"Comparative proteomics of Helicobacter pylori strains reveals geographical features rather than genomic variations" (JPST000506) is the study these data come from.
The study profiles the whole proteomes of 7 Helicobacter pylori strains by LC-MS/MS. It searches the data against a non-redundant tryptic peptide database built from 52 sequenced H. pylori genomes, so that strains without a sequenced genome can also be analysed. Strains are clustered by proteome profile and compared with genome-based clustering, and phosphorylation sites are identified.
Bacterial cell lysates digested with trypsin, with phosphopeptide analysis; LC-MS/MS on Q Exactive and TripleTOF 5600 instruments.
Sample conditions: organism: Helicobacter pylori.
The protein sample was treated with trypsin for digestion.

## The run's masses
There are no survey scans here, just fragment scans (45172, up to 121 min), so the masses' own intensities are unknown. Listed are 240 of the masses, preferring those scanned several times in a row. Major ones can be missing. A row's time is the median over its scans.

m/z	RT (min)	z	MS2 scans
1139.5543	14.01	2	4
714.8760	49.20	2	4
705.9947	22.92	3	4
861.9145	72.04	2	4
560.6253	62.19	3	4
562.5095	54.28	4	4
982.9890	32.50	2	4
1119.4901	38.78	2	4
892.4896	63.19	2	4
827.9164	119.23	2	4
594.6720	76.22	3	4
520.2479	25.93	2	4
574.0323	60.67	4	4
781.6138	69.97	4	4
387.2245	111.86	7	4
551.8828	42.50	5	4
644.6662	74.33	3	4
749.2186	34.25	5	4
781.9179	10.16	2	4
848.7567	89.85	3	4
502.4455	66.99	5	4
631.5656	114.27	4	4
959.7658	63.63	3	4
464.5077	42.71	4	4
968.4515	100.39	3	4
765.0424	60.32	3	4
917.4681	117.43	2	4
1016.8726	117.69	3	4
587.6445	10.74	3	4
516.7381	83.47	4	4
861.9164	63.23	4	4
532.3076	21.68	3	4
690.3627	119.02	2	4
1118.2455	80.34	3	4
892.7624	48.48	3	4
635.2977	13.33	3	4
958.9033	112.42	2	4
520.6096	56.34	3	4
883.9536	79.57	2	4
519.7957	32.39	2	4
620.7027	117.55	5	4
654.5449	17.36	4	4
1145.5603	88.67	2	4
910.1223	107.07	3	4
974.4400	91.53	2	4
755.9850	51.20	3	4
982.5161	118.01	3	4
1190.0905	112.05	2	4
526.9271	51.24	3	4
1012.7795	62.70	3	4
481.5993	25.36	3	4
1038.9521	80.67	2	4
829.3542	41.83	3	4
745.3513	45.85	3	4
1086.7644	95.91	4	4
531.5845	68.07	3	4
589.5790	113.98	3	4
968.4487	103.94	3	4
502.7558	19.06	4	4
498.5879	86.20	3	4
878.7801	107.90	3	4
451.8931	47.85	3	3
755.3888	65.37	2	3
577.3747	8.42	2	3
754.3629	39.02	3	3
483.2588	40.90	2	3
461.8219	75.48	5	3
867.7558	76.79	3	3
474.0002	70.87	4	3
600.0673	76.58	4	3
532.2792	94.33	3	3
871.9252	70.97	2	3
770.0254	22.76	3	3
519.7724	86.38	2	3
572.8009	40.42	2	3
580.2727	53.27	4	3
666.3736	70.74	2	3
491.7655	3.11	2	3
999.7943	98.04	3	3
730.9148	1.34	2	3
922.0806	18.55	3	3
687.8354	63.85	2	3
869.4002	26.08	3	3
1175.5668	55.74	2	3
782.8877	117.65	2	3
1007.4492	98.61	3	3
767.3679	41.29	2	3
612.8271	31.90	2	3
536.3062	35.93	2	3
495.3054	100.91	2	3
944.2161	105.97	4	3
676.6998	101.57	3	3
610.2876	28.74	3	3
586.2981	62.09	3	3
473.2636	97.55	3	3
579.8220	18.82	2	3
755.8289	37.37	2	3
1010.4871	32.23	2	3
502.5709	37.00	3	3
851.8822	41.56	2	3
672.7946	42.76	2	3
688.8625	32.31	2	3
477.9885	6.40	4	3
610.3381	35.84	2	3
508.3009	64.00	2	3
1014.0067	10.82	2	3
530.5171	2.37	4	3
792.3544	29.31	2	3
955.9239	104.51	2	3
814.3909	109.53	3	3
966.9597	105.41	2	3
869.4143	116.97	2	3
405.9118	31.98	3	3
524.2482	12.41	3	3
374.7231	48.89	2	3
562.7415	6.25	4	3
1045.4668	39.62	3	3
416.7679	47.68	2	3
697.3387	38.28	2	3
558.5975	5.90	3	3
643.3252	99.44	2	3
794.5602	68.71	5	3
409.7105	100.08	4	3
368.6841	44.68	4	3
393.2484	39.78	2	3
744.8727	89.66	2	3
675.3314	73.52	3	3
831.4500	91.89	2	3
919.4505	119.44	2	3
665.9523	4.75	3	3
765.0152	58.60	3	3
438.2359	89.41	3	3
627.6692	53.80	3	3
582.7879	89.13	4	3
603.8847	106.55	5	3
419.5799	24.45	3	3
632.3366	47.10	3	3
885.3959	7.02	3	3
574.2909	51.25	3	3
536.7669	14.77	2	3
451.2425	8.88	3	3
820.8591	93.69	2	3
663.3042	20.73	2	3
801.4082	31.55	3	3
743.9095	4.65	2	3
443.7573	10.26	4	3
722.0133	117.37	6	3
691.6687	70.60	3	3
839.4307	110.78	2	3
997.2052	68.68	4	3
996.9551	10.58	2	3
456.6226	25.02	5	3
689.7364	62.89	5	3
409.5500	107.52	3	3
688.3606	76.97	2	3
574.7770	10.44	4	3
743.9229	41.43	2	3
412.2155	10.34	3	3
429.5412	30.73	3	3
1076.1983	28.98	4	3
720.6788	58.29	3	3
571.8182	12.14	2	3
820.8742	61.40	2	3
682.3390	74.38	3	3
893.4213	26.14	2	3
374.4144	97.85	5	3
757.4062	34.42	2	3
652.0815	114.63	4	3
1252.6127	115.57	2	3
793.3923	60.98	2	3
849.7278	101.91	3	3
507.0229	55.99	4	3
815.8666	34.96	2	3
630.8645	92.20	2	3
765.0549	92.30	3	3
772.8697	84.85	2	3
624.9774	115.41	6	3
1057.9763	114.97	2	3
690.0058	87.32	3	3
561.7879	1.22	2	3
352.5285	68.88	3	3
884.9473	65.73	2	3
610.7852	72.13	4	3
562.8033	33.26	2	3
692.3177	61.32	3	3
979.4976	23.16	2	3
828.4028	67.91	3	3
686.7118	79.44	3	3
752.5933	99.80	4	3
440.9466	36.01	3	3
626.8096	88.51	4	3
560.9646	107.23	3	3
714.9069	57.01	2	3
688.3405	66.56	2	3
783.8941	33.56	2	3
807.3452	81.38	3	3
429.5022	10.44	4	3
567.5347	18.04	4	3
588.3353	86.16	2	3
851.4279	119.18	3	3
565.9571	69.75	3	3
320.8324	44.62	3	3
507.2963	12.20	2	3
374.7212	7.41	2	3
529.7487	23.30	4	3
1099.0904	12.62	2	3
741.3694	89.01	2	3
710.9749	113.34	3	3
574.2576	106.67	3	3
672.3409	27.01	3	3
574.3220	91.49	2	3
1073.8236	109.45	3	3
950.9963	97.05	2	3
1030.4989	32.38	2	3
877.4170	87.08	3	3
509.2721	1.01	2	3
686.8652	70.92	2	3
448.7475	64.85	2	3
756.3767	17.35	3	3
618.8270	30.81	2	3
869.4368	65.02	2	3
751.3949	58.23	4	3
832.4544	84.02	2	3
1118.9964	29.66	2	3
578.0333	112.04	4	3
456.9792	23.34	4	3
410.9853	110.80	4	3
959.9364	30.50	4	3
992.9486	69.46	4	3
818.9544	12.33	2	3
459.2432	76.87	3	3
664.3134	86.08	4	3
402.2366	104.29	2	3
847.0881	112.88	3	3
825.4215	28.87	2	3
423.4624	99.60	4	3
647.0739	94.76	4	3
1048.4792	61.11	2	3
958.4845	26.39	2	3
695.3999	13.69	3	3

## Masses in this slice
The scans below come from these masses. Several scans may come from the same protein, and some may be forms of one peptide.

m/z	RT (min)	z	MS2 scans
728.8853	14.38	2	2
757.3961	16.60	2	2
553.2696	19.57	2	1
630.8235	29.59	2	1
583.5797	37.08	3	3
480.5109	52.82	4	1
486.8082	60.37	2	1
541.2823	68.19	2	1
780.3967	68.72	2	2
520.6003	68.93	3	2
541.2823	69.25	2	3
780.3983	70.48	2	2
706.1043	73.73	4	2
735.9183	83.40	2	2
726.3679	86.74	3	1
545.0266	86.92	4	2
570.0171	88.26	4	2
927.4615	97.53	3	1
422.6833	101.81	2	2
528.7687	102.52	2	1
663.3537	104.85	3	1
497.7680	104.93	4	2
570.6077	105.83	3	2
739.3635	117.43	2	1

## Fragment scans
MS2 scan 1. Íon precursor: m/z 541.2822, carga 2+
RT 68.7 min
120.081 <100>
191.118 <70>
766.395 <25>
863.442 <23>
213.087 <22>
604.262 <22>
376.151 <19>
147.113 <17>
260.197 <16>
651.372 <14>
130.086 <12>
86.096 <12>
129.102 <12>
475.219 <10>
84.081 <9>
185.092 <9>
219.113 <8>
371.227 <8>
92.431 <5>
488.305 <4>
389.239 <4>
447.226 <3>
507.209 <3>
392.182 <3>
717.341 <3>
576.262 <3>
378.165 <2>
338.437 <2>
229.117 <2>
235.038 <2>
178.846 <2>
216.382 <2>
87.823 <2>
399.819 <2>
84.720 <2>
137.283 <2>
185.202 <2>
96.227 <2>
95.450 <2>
Interpretation: AFPDYVEIK
Match probability: 0.99
Ion assignments: 147.113 = y1 +K; 260.197 = y2 +I; 389.239 = y3 +E; 488.305 = y4 +V; 651.372 = y5 +Y; 766.395 = y6 +D; 863.442 = y7 +P; 219.113 = b2 +AF; 129.102 = y1-H2O; 130.086 = y1-NH3; 371.227 = y3-H2O; 191.118 = a2; 185.092 = int(PD-CO); 213.087 = int(PD); 229.117 = int(VE); 376.151 = int(PDY); 378.165 = int(DYV); 392.182 = int(YVE); 475.219 = int(PDYV); 507.209 = int(DYVE); 604.262 = int(PDYVE); 717.341 = int(PDYVEI); 84.081 = imm K-NH3; 86.096 = imm L/I; 120.081 = imm F

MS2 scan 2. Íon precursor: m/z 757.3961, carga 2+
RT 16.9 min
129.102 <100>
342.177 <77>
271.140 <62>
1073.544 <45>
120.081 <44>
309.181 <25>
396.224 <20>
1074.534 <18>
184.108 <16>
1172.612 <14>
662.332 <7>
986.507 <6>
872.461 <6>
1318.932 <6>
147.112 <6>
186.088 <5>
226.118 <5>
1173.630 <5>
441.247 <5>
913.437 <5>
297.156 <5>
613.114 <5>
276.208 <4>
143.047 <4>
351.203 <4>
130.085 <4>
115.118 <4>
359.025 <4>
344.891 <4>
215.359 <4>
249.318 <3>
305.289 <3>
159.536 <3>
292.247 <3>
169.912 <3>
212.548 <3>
Interpretation: (cam)-VNAVSGGPIDTDALK
Match probability: 0.75
Ion assignments: 147.112 = y1 +K; 662.332 = y6; 872.461 = y8 +PI; 986.507 = y10 +GG; 1073.544 = y11 +S; 1172.612 = y12 +V; 271.140 = b2 +(cam)-VN; 342.177 = b3 +A; 441.247 = b4 +V; 130.085 = y1-NH3; 129.102 = a1; 186.088 = int(NA)

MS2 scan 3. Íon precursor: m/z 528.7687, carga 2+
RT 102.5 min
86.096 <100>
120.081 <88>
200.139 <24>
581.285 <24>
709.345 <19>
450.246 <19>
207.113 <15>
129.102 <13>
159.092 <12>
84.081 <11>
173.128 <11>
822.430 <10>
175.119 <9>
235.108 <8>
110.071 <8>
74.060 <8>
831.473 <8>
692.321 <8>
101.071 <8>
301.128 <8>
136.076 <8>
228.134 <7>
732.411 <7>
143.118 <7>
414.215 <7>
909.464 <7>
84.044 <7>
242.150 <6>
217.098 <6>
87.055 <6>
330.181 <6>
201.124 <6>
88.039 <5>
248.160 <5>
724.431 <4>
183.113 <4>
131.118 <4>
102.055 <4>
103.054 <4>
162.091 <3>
Interpretation: FSLQMGAFR
Match probability: 0.99
Ion assignments: 175.119 = y1 +R; 450.246 = y4 +GAF; 581.285 = y5 +M; 709.345 = y6 +Q; 822.430 = y7 +L; 909.464 = y8 +S; 235.108 = b2 +FS; 692.321 = y6-NH3; 217.098 = b2-H2O; 330.181 = b3-H2O; 207.113 = a2; 173.128 = int(SL-CO); 183.113 = int(SL-H2O); 201.124 = int(SL); 242.150 = int(LQ); 84.044 = imm Q-NH3; 86.096 = imm L/I; 101.071 = imm Q; 120.081 = imm F

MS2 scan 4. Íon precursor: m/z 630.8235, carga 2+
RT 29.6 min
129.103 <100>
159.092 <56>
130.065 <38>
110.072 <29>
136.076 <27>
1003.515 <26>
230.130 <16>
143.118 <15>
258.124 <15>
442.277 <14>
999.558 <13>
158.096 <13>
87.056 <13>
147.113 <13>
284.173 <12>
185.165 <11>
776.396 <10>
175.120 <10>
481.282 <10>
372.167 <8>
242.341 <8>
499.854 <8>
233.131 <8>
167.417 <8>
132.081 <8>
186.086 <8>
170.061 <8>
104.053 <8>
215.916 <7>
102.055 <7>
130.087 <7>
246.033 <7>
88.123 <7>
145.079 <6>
Interpretation: WANLSLEYHK
Match probability: 0.99
Ion assignments: 147.113 = y1 +K; 284.173 = y2 +H; 776.396 = y6; 1003.515 = y8 +NL; 258.124 = b2 +WA; 372.167 = b3 +N; 129.103 = y1-H2O; 130.087 = y1-NH3; 230.130 = a2; 87.056 = imm N; 102.055 = imm E; 110.072 = imm H; 136.076 = imm Y; 159.092 = imm W

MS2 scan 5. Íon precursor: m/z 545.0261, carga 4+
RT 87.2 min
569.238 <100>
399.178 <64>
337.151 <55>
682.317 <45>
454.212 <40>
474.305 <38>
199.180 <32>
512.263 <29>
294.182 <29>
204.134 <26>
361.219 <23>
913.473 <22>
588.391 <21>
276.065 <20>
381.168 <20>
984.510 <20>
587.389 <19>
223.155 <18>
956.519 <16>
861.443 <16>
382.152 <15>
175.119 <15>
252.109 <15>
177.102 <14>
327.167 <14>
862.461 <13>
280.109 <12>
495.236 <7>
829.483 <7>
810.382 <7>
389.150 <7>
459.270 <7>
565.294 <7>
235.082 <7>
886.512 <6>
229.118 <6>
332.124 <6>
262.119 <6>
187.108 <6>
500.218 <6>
Interpretation: FNHIITDRLQEGAIDC(cam)FK
Match probability: 0.90
Ion assignments: 294.182 = y2 +FK; 454.212 = y3 +C(cam); 569.238 = y4 +D; 682.317 = y5 +I; 810.382 = y7 +GA; 262.119 = b2 +FN; 399.178 = b3 +H; 512.263 = b4 +I; 381.168 = b3-H2O; 382.152 = b3-NH3; 495.236 = b4-NH3; 229.118 = int(ID); 252.109 = int(NH); 276.065 = int(DC(cam)); 389.150 = int(IDC(cam))

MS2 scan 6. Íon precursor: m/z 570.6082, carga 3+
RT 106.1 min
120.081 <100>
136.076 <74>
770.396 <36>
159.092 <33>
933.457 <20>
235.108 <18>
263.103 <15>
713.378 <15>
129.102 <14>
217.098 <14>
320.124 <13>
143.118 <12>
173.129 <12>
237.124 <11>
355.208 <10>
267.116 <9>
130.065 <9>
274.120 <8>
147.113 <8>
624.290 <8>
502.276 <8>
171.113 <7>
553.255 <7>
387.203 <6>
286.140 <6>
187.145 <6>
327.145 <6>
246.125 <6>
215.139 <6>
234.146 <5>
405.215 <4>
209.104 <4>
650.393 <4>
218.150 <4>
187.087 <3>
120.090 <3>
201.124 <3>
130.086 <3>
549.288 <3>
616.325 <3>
Interpretation: FDGIASWYGPNFHAK
Match probability: 0.99
Ion assignments: 147.113 = y1 +K; 218.150 = y2 +A; 355.208 = y3 +H; 502.276 = y4 +F; 616.325 = y5 +N; 713.378 = y6 +P; 770.396 = y7 +G; 933.457 = y8 +Y; 263.103 = b2 +FD; 320.124 = b3 +G; 129.102 = y1-H2O; 130.086 = y1-NH3; 201.124 = y2-NH3; 235.108 = a2; 143.118 = int(GI-CO); 171.113 = int(GI); 209.104 = int(HA); 246.125 = int(SW-CO); 274.120 = int(SW); 286.140 = int(DGI); 120.081 = imm F; 136.076 = imm Y; 159.092 = imm W

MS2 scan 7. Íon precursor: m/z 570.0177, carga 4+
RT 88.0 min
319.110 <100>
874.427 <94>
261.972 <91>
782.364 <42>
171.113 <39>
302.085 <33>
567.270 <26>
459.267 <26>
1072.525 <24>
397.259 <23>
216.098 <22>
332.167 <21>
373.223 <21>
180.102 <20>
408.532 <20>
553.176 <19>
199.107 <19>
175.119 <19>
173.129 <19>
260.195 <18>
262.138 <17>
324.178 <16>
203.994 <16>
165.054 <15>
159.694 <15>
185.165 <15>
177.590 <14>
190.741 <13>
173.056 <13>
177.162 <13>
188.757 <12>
Interpretation: not identified

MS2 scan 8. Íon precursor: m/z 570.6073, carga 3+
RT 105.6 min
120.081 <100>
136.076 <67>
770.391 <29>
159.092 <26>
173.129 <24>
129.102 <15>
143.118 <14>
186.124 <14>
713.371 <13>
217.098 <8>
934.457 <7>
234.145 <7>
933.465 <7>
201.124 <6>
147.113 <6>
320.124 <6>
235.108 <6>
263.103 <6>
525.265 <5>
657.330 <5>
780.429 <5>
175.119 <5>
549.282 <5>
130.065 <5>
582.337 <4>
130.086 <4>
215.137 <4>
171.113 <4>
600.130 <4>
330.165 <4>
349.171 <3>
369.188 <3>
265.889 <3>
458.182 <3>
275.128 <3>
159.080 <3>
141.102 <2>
Same precursor as scan 6. The peaks in common include that scan's b2, b3, y1, y6, y7 and y8.
Interpretation: FDGIASWYGPNFHAK
Match probability: 0.90
Ion assignments: 147.113 = y1 +K; 713.371 = y6; 770.391 = y7 +G; 933.465 = y8 +Y; 263.103 = b2 +FD; 320.124 = b3 +G; 129.102 = y1-H2O; 130.086 = y1-NH3; 201.124 = y2-NH3; 235.108 = a2; 143.118 = int(GI-CO); 171.113 = int(GI); 120.081 = imm F; 136.076 = imm Y; 159.092 = imm W

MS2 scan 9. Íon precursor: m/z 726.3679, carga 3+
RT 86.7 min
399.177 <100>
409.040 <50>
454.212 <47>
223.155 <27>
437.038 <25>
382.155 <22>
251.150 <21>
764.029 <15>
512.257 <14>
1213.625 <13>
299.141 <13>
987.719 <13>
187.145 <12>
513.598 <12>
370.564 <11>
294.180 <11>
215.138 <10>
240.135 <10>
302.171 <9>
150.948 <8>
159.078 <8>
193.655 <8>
The same neutral mass as scan 5, at another charge and at about the same time. The peaks in common include that scan's b3, b4, y2 and y3.
Interpretation: FNHIITDRLQEGAIDC(cam)FK
Match probability: 0.60
Ion assignments: 294.180 = y2 +FK; 454.212 = y3 +C(cam); 399.177 = b3 +FNH; 512.257 = b4 +I; 382.155 = b3-NH3; 187.145 = int(IT-CO); 215.138 = int(IT); 223.155 = int(HI-CO); 251.150 = int(HI)

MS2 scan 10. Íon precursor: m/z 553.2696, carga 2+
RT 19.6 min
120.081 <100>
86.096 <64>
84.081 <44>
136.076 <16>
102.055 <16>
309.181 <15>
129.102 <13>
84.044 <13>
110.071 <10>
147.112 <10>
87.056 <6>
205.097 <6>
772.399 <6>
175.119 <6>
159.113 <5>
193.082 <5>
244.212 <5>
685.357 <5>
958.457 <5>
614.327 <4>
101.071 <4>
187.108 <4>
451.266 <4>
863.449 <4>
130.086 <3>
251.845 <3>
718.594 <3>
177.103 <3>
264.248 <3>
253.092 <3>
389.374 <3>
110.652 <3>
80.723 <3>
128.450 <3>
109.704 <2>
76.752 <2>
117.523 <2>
Interpretation: FGESAYLYR
Match probability: 0.95
Ion assignments: 175.119 = y1 +R; 451.266 = y3 +LY; 614.327 = y4 +Y; 685.357 = y5 +A; 772.399 = y6 +S; 958.457 = y8 +GE; 205.097 = b2 +FG; 177.103 = a2; 84.044 = imm E-H2O; 86.096 = imm L/I; 102.055 = imm E; 120.081 = imm F; 136.076 = imm Y

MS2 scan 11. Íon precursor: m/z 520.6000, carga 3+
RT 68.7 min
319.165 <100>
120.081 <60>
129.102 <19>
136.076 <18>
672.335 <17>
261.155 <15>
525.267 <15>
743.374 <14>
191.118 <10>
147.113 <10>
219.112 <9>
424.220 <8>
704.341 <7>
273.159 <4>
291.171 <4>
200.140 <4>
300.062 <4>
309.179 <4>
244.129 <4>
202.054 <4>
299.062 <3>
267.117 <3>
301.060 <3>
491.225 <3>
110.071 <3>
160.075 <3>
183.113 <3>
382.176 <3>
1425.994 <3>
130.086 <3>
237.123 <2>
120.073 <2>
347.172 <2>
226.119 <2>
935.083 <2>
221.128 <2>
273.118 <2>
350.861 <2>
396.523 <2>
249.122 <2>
Interpretation: FAQSGVNIAFTYNK
Match probability: 0.99
Ion assignments: 147.113 = y1 +K; 261.155 = y2 +N; 424.220 = y3 +Y; 525.267 = y4 +T; 672.335 = y5 +F; 743.374 = y6 +A; 219.112 = b2 +FA; 347.172 = b3 +Q; 491.225 = b5 +SG; 704.341 = b7 +VN; 129.102 = y1-H2O; 130.086 = y1-NH3; 244.129 = y2-NH3; 191.118 = a2; 221.128 = int(FT-CO); 249.122 = int(FT); 273.118 = int(QSG); 120.081 = imm F; 136.076 = imm Y

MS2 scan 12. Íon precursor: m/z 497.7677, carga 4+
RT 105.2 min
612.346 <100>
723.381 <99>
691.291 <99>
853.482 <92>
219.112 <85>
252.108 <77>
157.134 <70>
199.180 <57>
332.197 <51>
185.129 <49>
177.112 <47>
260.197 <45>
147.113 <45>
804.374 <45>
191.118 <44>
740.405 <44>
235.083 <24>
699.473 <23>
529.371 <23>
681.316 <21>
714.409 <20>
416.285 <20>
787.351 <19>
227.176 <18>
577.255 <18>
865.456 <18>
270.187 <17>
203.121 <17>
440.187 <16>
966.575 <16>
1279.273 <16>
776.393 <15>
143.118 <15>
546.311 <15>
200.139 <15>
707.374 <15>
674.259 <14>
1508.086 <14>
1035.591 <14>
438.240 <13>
Interpretation: NHPNNNLFAIIQGGTHLK
Match probability: 0.99
Ion assignments: 147.113 = y1 +K; 260.197 = y2 +L; 612.346 = y6; 740.405 = y7 +Q; 853.482 = y8 +I; 966.575 = y9 +I; 252.108 = b2 +NH; 691.291 = b6; 804.374 = b7 +L; 723.381 = y7-NH3; 235.083 = b2-NH3; 674.259 = b6-NH3; 787.351 = b7-NH3; 157.134 = int(AI-CO); 185.129 = int(AI); 191.118 = int(FA-CO); 199.180 = int(II-CO); 219.112 = int(FA); 227.176 = int(II); 332.197 = int(LFA); 440.187 = int(PNNN)

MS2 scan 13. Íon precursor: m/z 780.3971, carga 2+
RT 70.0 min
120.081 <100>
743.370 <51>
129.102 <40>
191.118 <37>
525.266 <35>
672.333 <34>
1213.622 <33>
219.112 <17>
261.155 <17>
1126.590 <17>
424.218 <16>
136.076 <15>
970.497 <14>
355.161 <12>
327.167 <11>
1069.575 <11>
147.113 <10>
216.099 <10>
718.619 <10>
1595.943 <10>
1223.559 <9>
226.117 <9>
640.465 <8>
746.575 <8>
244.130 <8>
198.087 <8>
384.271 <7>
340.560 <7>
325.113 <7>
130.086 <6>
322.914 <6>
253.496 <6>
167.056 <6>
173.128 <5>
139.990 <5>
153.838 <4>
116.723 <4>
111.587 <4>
The same neutral mass as scan 11, at another charge. Shared peaks include that scan's b2, y1, y2, y3, y4, y5 and y6.
Interpretation: FAQSGVNIAFTYNK
Match probability: 0.99
Ion assignments: 147.113 = y1 +K; 261.155 = y2 +N; 424.218 = y3 +Y; 525.266 = y4 +T; 672.333 = y5 +F; 743.370 = y6 +A; 970.497 = y8 +NI; 1069.575 = y9 +V; 1126.590 = y10 +G; 1213.622 = y11 +S; 219.112 = b2 +FA; 129.102 = y1-H2O; 130.086 = y1-NH3; 244.130 = y2-NH3; 191.118 = a2; 198.087 = int(QS-H2O); 216.099 = int(QS); 120.081 = imm F; 136.076 = imm Y

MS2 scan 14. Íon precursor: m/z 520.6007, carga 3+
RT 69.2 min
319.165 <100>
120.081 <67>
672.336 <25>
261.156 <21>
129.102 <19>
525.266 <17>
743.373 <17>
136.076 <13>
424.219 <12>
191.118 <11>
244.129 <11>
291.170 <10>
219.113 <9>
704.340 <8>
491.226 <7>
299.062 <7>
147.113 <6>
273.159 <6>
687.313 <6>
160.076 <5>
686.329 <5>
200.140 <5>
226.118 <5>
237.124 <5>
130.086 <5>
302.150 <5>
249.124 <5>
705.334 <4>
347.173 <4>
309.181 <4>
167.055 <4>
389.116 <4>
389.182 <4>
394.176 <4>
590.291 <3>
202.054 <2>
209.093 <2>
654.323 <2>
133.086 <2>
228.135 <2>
Same neutral mass as scan 13, at another charge. Recurring here: that scan's b2, y1, y2, y3, y4, y5 and y6.
Interpretation: FAQSGVNIAFTYNK
Match probability: 0.99
Ion assignments: 147.113 = y1 +K; 261.156 = y2 +N; 424.219 = y3 +Y; 525.266 = y4 +T; 672.336 = y5 +F; 743.373 = y6 +A; 219.113 = b2 +FA; 347.173 = b3 +Q; 491.226 = b5 +SG; 590.291 = b6 +V; 704.340 = b7 +N; 129.102 = y1-H2O; 130.086 = y1-NH3; 244.129 = y2-NH3; 654.323 = y5-H2O; 686.329 = b7-H2O; 687.313 = b7-NH3; 191.118 = a2; 200.140 = int(NI-CO); 228.135 = int(NI); 249.124 = int(FT); 120.081 = imm F; 136.076 = imm Y

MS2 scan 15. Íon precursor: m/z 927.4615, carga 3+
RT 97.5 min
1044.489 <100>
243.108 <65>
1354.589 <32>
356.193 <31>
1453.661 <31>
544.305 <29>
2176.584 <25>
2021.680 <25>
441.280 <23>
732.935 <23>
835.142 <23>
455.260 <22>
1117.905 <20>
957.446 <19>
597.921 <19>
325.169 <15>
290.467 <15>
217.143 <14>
Interpretation: IGGGAIVSLSSTGNLVYM(ox)PNYAGHGNSK
Match probability: 0.60
Ion assignments: 1044.489 = y10; 1354.589 = y12 +YM(ox); 1453.661 = y13 +V; 356.193 = b5; 243.108 = int(GGGA)

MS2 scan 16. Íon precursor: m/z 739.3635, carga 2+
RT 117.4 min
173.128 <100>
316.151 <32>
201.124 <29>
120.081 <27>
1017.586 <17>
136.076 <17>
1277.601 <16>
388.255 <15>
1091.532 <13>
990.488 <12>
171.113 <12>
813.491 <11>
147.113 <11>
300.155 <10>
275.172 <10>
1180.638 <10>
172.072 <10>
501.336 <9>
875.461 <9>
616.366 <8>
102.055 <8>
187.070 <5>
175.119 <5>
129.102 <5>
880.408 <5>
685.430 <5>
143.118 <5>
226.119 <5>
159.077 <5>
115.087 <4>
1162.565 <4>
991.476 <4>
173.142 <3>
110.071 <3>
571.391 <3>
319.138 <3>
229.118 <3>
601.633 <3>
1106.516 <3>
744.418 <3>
Interpretation: SLDATDMQDILGAK
Match probability: 0.99
Ion assignments: 147.113 = y1 +K; 275.172 = y3 +GA; 388.255 = y4 +L; 501.336 = y5 +I; 616.366 = y6 +D; 744.418 = y7 +Q; 875.461 = y8 +M; 990.488 = y9 +D; 1091.532 = y10 +T; 1162.565 = y11 +A; 1277.601 = y12 +D; 201.124 = b2 +SL; 316.151 = b3 +D; 129.102 = y1-H2O; 173.128 = a2; 143.118 = int(LG-CO); 159.077 = int(DA-CO); 171.113 = int(LG); 187.070 = int(DA); 229.118 = int(LD); 300.155 = int(LDA)

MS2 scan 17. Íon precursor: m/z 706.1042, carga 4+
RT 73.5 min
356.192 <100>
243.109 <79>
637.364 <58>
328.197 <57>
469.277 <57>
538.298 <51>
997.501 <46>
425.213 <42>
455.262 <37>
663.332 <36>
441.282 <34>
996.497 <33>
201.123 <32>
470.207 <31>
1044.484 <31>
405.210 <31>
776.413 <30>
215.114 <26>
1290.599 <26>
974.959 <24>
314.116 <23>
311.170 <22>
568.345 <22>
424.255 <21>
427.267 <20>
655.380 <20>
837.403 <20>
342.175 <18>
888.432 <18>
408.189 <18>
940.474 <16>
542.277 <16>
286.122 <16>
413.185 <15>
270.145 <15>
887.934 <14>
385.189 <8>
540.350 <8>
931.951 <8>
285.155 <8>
Interpretation: none found

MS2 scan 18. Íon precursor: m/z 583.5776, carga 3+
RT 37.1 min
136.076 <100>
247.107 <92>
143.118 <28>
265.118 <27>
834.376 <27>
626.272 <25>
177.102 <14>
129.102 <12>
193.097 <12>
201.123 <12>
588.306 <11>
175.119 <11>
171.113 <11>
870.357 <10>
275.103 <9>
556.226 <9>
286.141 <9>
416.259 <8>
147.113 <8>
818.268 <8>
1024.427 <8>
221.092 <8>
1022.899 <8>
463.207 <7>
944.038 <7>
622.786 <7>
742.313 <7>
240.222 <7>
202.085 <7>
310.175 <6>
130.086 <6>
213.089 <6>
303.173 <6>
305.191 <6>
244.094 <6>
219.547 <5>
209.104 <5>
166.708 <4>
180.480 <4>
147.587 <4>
Interpretation: not identified

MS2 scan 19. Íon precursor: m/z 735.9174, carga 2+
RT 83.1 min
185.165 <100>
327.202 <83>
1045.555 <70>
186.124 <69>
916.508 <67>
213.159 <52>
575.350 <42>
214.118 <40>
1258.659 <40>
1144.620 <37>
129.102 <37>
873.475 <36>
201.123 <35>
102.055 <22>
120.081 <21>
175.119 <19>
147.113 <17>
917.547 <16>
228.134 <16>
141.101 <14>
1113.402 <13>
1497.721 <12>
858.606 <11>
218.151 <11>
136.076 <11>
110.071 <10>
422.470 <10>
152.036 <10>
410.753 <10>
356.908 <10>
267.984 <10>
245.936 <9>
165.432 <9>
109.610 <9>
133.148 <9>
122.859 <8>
Interpretation: VINVENNLSTIVR
Match probability: 0.99
Ion assignments: 175.119 = y1 +R; 575.350 = y5; 916.508 = y8 +NNL; 1045.555 = y9 +E; 1144.620 = y10 +V; 1258.659 = y11 +N; 213.159 = b2 +VI; 327.202 = b3 +N; 185.165 = a2; 186.124 = int(NV-CO); 201.123 = int(LS); 214.118 = int(NV); 228.134 = int(IN); 102.055 = imm E

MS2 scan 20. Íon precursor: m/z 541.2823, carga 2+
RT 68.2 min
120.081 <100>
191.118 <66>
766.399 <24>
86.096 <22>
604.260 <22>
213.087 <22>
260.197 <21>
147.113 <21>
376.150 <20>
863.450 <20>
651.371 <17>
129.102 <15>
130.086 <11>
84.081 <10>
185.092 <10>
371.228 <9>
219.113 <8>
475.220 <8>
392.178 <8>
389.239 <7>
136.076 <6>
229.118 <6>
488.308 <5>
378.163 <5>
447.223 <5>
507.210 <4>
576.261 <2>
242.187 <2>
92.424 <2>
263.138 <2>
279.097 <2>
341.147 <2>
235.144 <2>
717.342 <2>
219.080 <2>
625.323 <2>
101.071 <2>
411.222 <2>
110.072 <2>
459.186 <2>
The same precursor as scan 1. The peaks in common include scan 1's b2, y1, y2, y3, y4, y5, y6 and y7.
Interpretation: AFPDYVEIK
Match probability: 0.99
Ion assignments: 147.113 = y1 +K; 260.197 = y2 +I; 389.239 = y3 +E; 488.308 = y4 +V; 651.371 = y5 +Y; 766.399 = y6 +D; 863.450 = y7 +P; 219.113 = b2 +AF; 129.102 = y1-H2O; 130.086 = y1-NH3; 242.187 = y2-H2O; 371.228 = y3-H2O; 191.118 = a2; 185.092 = int(PD-CO); 213.087 = int(PD); 229.118 = int(VE); 235.144 = int(YV-CO); 263.138 = int(YV); 279.097 = int(DY); 376.150 = int(PDY); 378.163 = int(DYV); 392.178 = int(YVE); 475.220 = int(PDYV); 507.210 = int(DYVE); 604.260 = int(PDYVE); 717.342 = int(PDYVEI); 84.081 = imm K-NH3; 86.096 = imm L/I; 120.081 = imm F; 136.076 = imm Y

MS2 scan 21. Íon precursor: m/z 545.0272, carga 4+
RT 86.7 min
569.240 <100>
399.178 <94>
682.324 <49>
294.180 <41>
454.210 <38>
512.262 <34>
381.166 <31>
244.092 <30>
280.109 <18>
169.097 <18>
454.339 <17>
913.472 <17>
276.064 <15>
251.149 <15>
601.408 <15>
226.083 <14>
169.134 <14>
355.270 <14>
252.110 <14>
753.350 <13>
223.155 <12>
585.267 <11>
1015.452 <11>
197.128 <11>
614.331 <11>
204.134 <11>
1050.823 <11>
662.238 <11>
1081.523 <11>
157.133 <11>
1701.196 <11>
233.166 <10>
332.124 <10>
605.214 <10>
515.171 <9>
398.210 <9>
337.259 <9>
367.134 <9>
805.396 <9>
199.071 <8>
Same precursor as scan 5. Shared peaks include scan 5's b3, b4, y2, y3, y4 and y5.
Interpretation: FNHIITDRLQEGAIDC(cam)FK
Match probability: 0.90
Ion assignments: 294.180 = y2 +FK; 454.210 = y3 +C(cam); 569.240 = y4 +D; 682.324 = y5 +I; 399.178 = b3 +FNH; 512.262 = b4 +I; 381.166 = b3-H2O; 223.155 = int(HI-CO); 251.149 = int(HI); 252.110 = int(NH); 276.064 = int(DC(cam))

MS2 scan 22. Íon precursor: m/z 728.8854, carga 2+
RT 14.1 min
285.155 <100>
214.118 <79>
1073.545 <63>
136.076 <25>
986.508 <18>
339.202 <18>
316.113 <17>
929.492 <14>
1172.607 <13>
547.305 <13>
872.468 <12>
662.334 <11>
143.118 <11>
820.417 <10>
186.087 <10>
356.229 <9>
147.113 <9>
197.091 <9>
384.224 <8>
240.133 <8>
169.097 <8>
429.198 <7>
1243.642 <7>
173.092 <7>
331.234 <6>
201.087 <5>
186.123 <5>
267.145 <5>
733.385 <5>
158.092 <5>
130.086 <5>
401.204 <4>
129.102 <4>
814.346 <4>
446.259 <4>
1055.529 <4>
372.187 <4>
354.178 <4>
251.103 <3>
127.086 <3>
Interpretation: VNAVSGGPIDTDALK
Match probability: 0.99
Ion assignments: 147.113 = y1 +K; 331.234 = y3 +AL; 446.259 = y4 +D; 547.305 = y5 +T; 662.334 = y6 +D; 872.468 = y8 +PI; 929.492 = y9 +G; 986.508 = y10 +G; 1073.545 = y11 +S; 1172.607 = y12 +V; 1243.642 = y13 +A; 214.118 = b2 +VN; 285.155 = b3 +A; 384.224 = b4 +V; 129.102 = y1-H2O; 130.086 = y1-NH3; 1055.529 = y11-H2O; 197.091 = b2-NH3; 267.145 = b3-H2O; 186.123 = a2; 356.229 = a4; 158.092 = int(NA-CO); 186.087 = int(NA); 372.187 = int(NAVS); 401.204 = int(TDAL)
Likely co-fragmented peptide: AEDLITNNDVDYSTNQATAK (3+, m/z 728.34): 201.087 = b2; 316.113 = b3; 429.198 = b4; 733.385 = y7; 820.417 = y8

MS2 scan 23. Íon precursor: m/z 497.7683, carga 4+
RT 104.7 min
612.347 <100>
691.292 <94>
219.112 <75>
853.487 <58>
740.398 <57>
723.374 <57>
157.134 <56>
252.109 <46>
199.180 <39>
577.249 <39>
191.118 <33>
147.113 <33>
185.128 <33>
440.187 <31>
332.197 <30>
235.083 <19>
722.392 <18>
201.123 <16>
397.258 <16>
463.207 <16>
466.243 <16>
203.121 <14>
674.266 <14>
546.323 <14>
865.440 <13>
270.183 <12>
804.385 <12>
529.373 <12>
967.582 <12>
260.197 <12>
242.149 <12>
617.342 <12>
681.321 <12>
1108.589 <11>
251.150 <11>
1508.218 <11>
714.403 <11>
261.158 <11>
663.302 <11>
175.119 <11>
The same precursor as scan 12. Recurring here: scan 12's b2, b6, b7, y1, y2, y6, y7 and y8.
Interpretation: NHPNNNLFAIIQGGTHLK
Match probability: 0.99
Ion assignments: 147.113 = y1 +K; 260.197 = y2 +L; 397.258 = y3 +H; 612.347 = y6 +GGT; 740.398 = y7 +Q; 853.487 = y8 +I; 252.109 = b2 +NH; 463.207 = b4 +PN; 577.249 = b5 +N; 691.292 = b6 +N; 804.385 = b7 +L; 722.392 = y7-H2O; 723.374 = y7-NH3; 235.083 = b2-NH3; 674.266 = b6-NH3; 157.134 = int(AI-CO); 185.128 = int(AI); 191.118 = int(FA-CO); 219.112 = int(FA); 242.149 = int(IQ); 251.150 = int(HL); 261.158 = int(LF); 332.197 = int(LFA); 440.187 = int(PNNN)

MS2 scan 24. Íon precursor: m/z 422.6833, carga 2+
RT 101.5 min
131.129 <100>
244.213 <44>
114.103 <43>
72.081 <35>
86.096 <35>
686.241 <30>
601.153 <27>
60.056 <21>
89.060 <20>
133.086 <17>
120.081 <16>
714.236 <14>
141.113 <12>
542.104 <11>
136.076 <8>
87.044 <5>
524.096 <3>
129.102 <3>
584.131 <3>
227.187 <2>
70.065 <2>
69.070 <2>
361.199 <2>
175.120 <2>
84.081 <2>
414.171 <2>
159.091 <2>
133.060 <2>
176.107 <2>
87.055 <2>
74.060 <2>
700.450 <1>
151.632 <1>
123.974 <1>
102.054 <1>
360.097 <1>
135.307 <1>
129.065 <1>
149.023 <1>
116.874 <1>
Interpretation: no confident match

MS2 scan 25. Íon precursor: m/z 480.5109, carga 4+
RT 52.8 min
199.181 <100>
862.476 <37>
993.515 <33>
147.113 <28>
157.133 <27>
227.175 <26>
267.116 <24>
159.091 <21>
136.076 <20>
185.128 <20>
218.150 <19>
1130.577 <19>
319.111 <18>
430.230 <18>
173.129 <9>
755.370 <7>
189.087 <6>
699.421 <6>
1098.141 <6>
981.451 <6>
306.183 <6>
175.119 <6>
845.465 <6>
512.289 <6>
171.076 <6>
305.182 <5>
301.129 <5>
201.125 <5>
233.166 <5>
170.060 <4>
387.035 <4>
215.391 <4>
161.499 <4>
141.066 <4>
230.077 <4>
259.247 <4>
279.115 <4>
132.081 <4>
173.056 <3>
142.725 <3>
Interpretation: LILANTYHMYLRPGEK
Match probability: 0.90
Ion assignments: 147.113 = y1 +K; 430.230 = y4 +PGE; 699.421 = y6 +LR; 862.476 = y7 +Y; 993.515 = y8 +M; 1130.577 = y9 +H; 227.175 = b2 +LI; 199.181 = a2; 157.133 = int(LA-CO); 185.128 = int(LA); 301.129 = int(YH); 136.076 = imm Y

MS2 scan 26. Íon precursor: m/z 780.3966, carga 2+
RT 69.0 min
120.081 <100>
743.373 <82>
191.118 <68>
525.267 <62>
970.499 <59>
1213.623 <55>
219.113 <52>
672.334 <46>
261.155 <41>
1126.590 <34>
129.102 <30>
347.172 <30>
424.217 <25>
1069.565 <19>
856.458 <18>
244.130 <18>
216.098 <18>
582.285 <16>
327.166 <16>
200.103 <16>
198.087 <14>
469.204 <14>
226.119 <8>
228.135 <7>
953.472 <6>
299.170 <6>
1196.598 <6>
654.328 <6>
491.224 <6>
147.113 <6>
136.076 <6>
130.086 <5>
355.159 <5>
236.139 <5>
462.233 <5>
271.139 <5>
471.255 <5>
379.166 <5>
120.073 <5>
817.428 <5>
The same neutral mass as scan 11, in a different charge state and at about the same time. Shared peaks include that scan's b3, b5, y1, y2, y3, y4, y5 and y6.
Interpretation: FAQSGVNIAFTYNK
Match probability: 0.99
Ion assignments: 147.113 = y1 +K; 261.155 = y2 +N; 424.217 = y3 +Y; 525.267 = y4 +T; 672.334 = y5 +F; 743.373 = y6 +A; 856.458 = y7 +I; 970.499 = y8 +N; 1069.565 = y9 +V; 1126.590 = y10 +G; 1213.623 = y11 +S; 219.113 = b2 +FA; 347.172 = b3 +Q; 491.224 = b5 +SG; 817.428 = b8 +VNI; 129.102 = y1-H2O; 130.086 = y1-NH3; 244.130 = y2-NH3; 654.328 = y5-H2O; 953.472 = y8-NH3; 1196.598 = y11-NH3; 191.118 = a2; 198.087 = int(QS-H2O); 200.103 = int(AQ); 216.098 = int(QS); 228.135 = int(NI); 271.139 = int(GVN); 299.170 = int(NIA); 120.081 = imm F; 136.076 = imm Y

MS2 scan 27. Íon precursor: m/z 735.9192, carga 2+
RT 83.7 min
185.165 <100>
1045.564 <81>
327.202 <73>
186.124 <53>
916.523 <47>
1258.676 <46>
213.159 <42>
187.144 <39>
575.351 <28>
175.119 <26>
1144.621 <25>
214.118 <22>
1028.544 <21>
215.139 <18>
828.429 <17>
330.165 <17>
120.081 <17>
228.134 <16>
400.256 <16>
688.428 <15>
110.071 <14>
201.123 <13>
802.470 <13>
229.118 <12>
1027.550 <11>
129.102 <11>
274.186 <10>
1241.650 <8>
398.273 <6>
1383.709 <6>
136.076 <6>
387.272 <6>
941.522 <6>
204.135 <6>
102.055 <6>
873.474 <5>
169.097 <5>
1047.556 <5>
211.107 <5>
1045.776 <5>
Same precursor as scan 19. Shared peaks include that scan's b2, b3, y1, y5, y8, y9, y10 and y11.
Interpretation: VINVENNLSTIVR
Match probability: 0.99
Ion assignments: 175.119 = y1 +R; 274.186 = y2 +V; 387.272 = y3 +I; 575.351 = y5 +ST; 688.428 = y6 +L; 802.470 = y7 +N; 916.523 = y8 +N; 1045.564 = y9 +E; 1144.621 = y10 +V; 1258.676 = y11 +N; 213.159 = b2 +VI; 327.202 = b3 +N; 1027.550 = y9-H2O; 1028.544 = y9-NH3; 1241.650 = y11-NH3; 185.165 = a2; 186.124 = int(NV-CO); 187.144 = int(TI-CO); 201.123 = int(LS); 211.107 = int(VE-H2O); 214.118 = int(NV); 215.139 = int(TI); 228.134 = int(IN); 229.118 = int(VE); 102.055 = imm E

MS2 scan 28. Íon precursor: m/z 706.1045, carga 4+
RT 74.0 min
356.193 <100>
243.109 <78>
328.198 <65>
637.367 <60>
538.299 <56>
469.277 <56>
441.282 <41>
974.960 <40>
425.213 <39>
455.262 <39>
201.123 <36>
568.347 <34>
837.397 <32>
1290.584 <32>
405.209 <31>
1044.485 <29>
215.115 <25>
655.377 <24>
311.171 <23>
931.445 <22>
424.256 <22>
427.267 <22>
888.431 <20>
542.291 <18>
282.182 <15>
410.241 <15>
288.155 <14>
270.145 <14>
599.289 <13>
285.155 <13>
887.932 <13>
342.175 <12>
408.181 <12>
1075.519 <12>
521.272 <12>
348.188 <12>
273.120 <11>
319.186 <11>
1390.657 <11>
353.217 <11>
Interpretation: none found

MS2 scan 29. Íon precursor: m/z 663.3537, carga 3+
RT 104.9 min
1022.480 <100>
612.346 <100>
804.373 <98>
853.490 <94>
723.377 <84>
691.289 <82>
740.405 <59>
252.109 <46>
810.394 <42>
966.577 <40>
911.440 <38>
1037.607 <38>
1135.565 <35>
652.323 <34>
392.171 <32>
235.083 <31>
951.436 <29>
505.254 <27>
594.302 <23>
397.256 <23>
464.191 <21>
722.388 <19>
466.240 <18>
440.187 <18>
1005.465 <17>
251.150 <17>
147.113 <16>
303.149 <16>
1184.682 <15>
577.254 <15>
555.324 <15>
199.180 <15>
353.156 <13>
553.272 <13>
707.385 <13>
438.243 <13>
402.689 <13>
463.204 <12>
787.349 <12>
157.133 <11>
The same neutral mass as scan 12, in a different charge state and at about the same time. Recurring here: that scan's b2, b6, b7, y1, y6, y7, y8 and y9.
Interpretation: NHPNNNLFAIIQGGTHLK
Match probability: 0.99
Ion assignments: 147.113 = y1 +K; 397.256 = y3 +HL; 555.324 = y5 +GT; 612.346 = y6 +G; 740.405 = y7 +Q; 853.490 = y8 +I; 966.577 = y9 +I; 1037.607 = y10 +A; 1184.682 = y11 +F; 252.109 = b2 +NH; 463.204 = b4 +PN; 577.254 = b5 +N; 691.289 = b6 +N; 804.373 = b7 +L; 402.689 = b7^2+; 951.436 = b8 +F; 1022.480 = b9 +A; 1135.565 = b10 +I; 722.388 = y7-H2O; 723.377 = y7-NH3; 235.083 = b2-NH3; 787.349 = b7-NH3; 251.150 = int(HL); 353.156 = int(GGTH); 440.187 = int(PNNN); 553.272 = int(PNNNL)

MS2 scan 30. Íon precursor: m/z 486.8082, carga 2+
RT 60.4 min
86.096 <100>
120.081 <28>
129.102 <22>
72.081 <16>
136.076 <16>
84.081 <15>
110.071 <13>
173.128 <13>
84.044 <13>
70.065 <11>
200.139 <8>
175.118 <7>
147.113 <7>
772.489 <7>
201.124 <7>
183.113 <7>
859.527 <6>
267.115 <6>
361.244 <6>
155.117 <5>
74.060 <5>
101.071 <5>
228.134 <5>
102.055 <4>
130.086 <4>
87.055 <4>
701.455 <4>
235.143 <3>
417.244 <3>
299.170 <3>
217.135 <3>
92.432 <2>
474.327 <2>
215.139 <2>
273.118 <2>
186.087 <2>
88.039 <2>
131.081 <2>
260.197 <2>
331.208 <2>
Interpretation: ISANLLTLK
Match probability: 0.50
Alternative assignments: LSANLLTLK [0.50]
Leucine and isoleucine cannot be told apart here.
Ion assignments (best match): 147.113 = y1 +K; 260.197 = y2 +L; 361.244 = y3 +T; 474.327 = y4 +L; 701.455 = y6 +NL; 772.489 = y7 +A; 859.527 = y8 +S; 201.124 = b2 +IS; 129.102 = y1-H2O; 130.086 = y1-NH3; 183.113 = b2-H2O; 173.128 = a2; 186.087 = int(AN); 200.139 = int(NL-CO); 215.139 = int(LT); 228.134 = int(NL); 273.118 = int(SAN); 299.170 = int(ANL); 74.060 = imm T; 84.081 = imm K-NH3; 86.096 = imm L/I; 87.055 = imm N

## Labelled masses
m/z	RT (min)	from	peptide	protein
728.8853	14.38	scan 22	VNAVSGGPIDTDALK	fabL
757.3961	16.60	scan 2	(cam)-VNAVSGGPIDTDALK (uncertain)	fabL, if the peptide is right
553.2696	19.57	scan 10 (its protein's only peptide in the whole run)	FGESAYLYR	Apolipoprotein N-acyltransferase (A0A496HAC1) (rests on one peptide)
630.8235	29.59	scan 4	WANLSLEYHK	tgt
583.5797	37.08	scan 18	not assigned	-
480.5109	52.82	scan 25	LILANTYHMYLRPGEK	tgt
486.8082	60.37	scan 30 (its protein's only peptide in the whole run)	ISANLLTLK (I or L uncertain)	Transporter (A0A1A9HB77) (rests on one peptide)
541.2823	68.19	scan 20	AFPDYVEIK	fabL
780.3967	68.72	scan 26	FAQSGVNIAFTYNK	fabL
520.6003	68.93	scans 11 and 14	FAQSGVNIAFTYNK	fabL
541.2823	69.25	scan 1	AFPDYVEIK	fabL
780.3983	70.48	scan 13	FAQSGVNIAFTYNK	fabL
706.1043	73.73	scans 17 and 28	not assigned	-
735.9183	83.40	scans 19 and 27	VINVENNLSTIVR	rlpA
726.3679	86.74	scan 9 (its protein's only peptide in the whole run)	FNHIITDRLQEGAIDC(cam)FK (uncertain)	ribH, if the peptide is right (rests on one peptide)
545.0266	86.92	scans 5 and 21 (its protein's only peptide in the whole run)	FNHIITDRLQEGAIDC(cam)FK	ribH (rests on one peptide)
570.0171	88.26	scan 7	not assigned	-
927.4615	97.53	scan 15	IGGGAIVSLSSTGNLVYM(ox)PNYAGHGNSK (uncertain)	fabL, if the peptide is right
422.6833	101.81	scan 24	not assigned	-
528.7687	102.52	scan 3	FSLQMGAFR	rlpA
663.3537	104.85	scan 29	NHPNNNLFAIIQGGTHLK	a variant or close relative of tgt
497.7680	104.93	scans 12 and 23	NHPNNNLFAIIQGGTHLK	a variant or close relative of tgt
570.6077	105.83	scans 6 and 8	FDGIASWYGPNFHAK	rlpA
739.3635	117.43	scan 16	SLDATDMQDILGAK	tgt

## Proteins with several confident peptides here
- Scans 1, 11, 13, 14, 20, 22 and 26: 3 peptides of 7-alpha-hydroxysteroid dehydrogenase (fabL, A0A0B2E5V3). These scans cover residues 29-42 and 191-214 of its 262 residues. Scans 2 and 15 may belong here too.
- Scans 3, 6, 8, 19 and 27: 3 peptides of Probable endolytic peptidoglycan transglycosylase RlpA (rlpA, A0ABD7CE96). These scans cover residues 116-130, 158-170 and 248-256 of its 315 residues.
- Scans 4, 12, 16, 23, 25 and 29: 4 peptides of Queuine tRNA-ribosyltransferase (tgt, A0A7K1NYG5) or of its close relatives.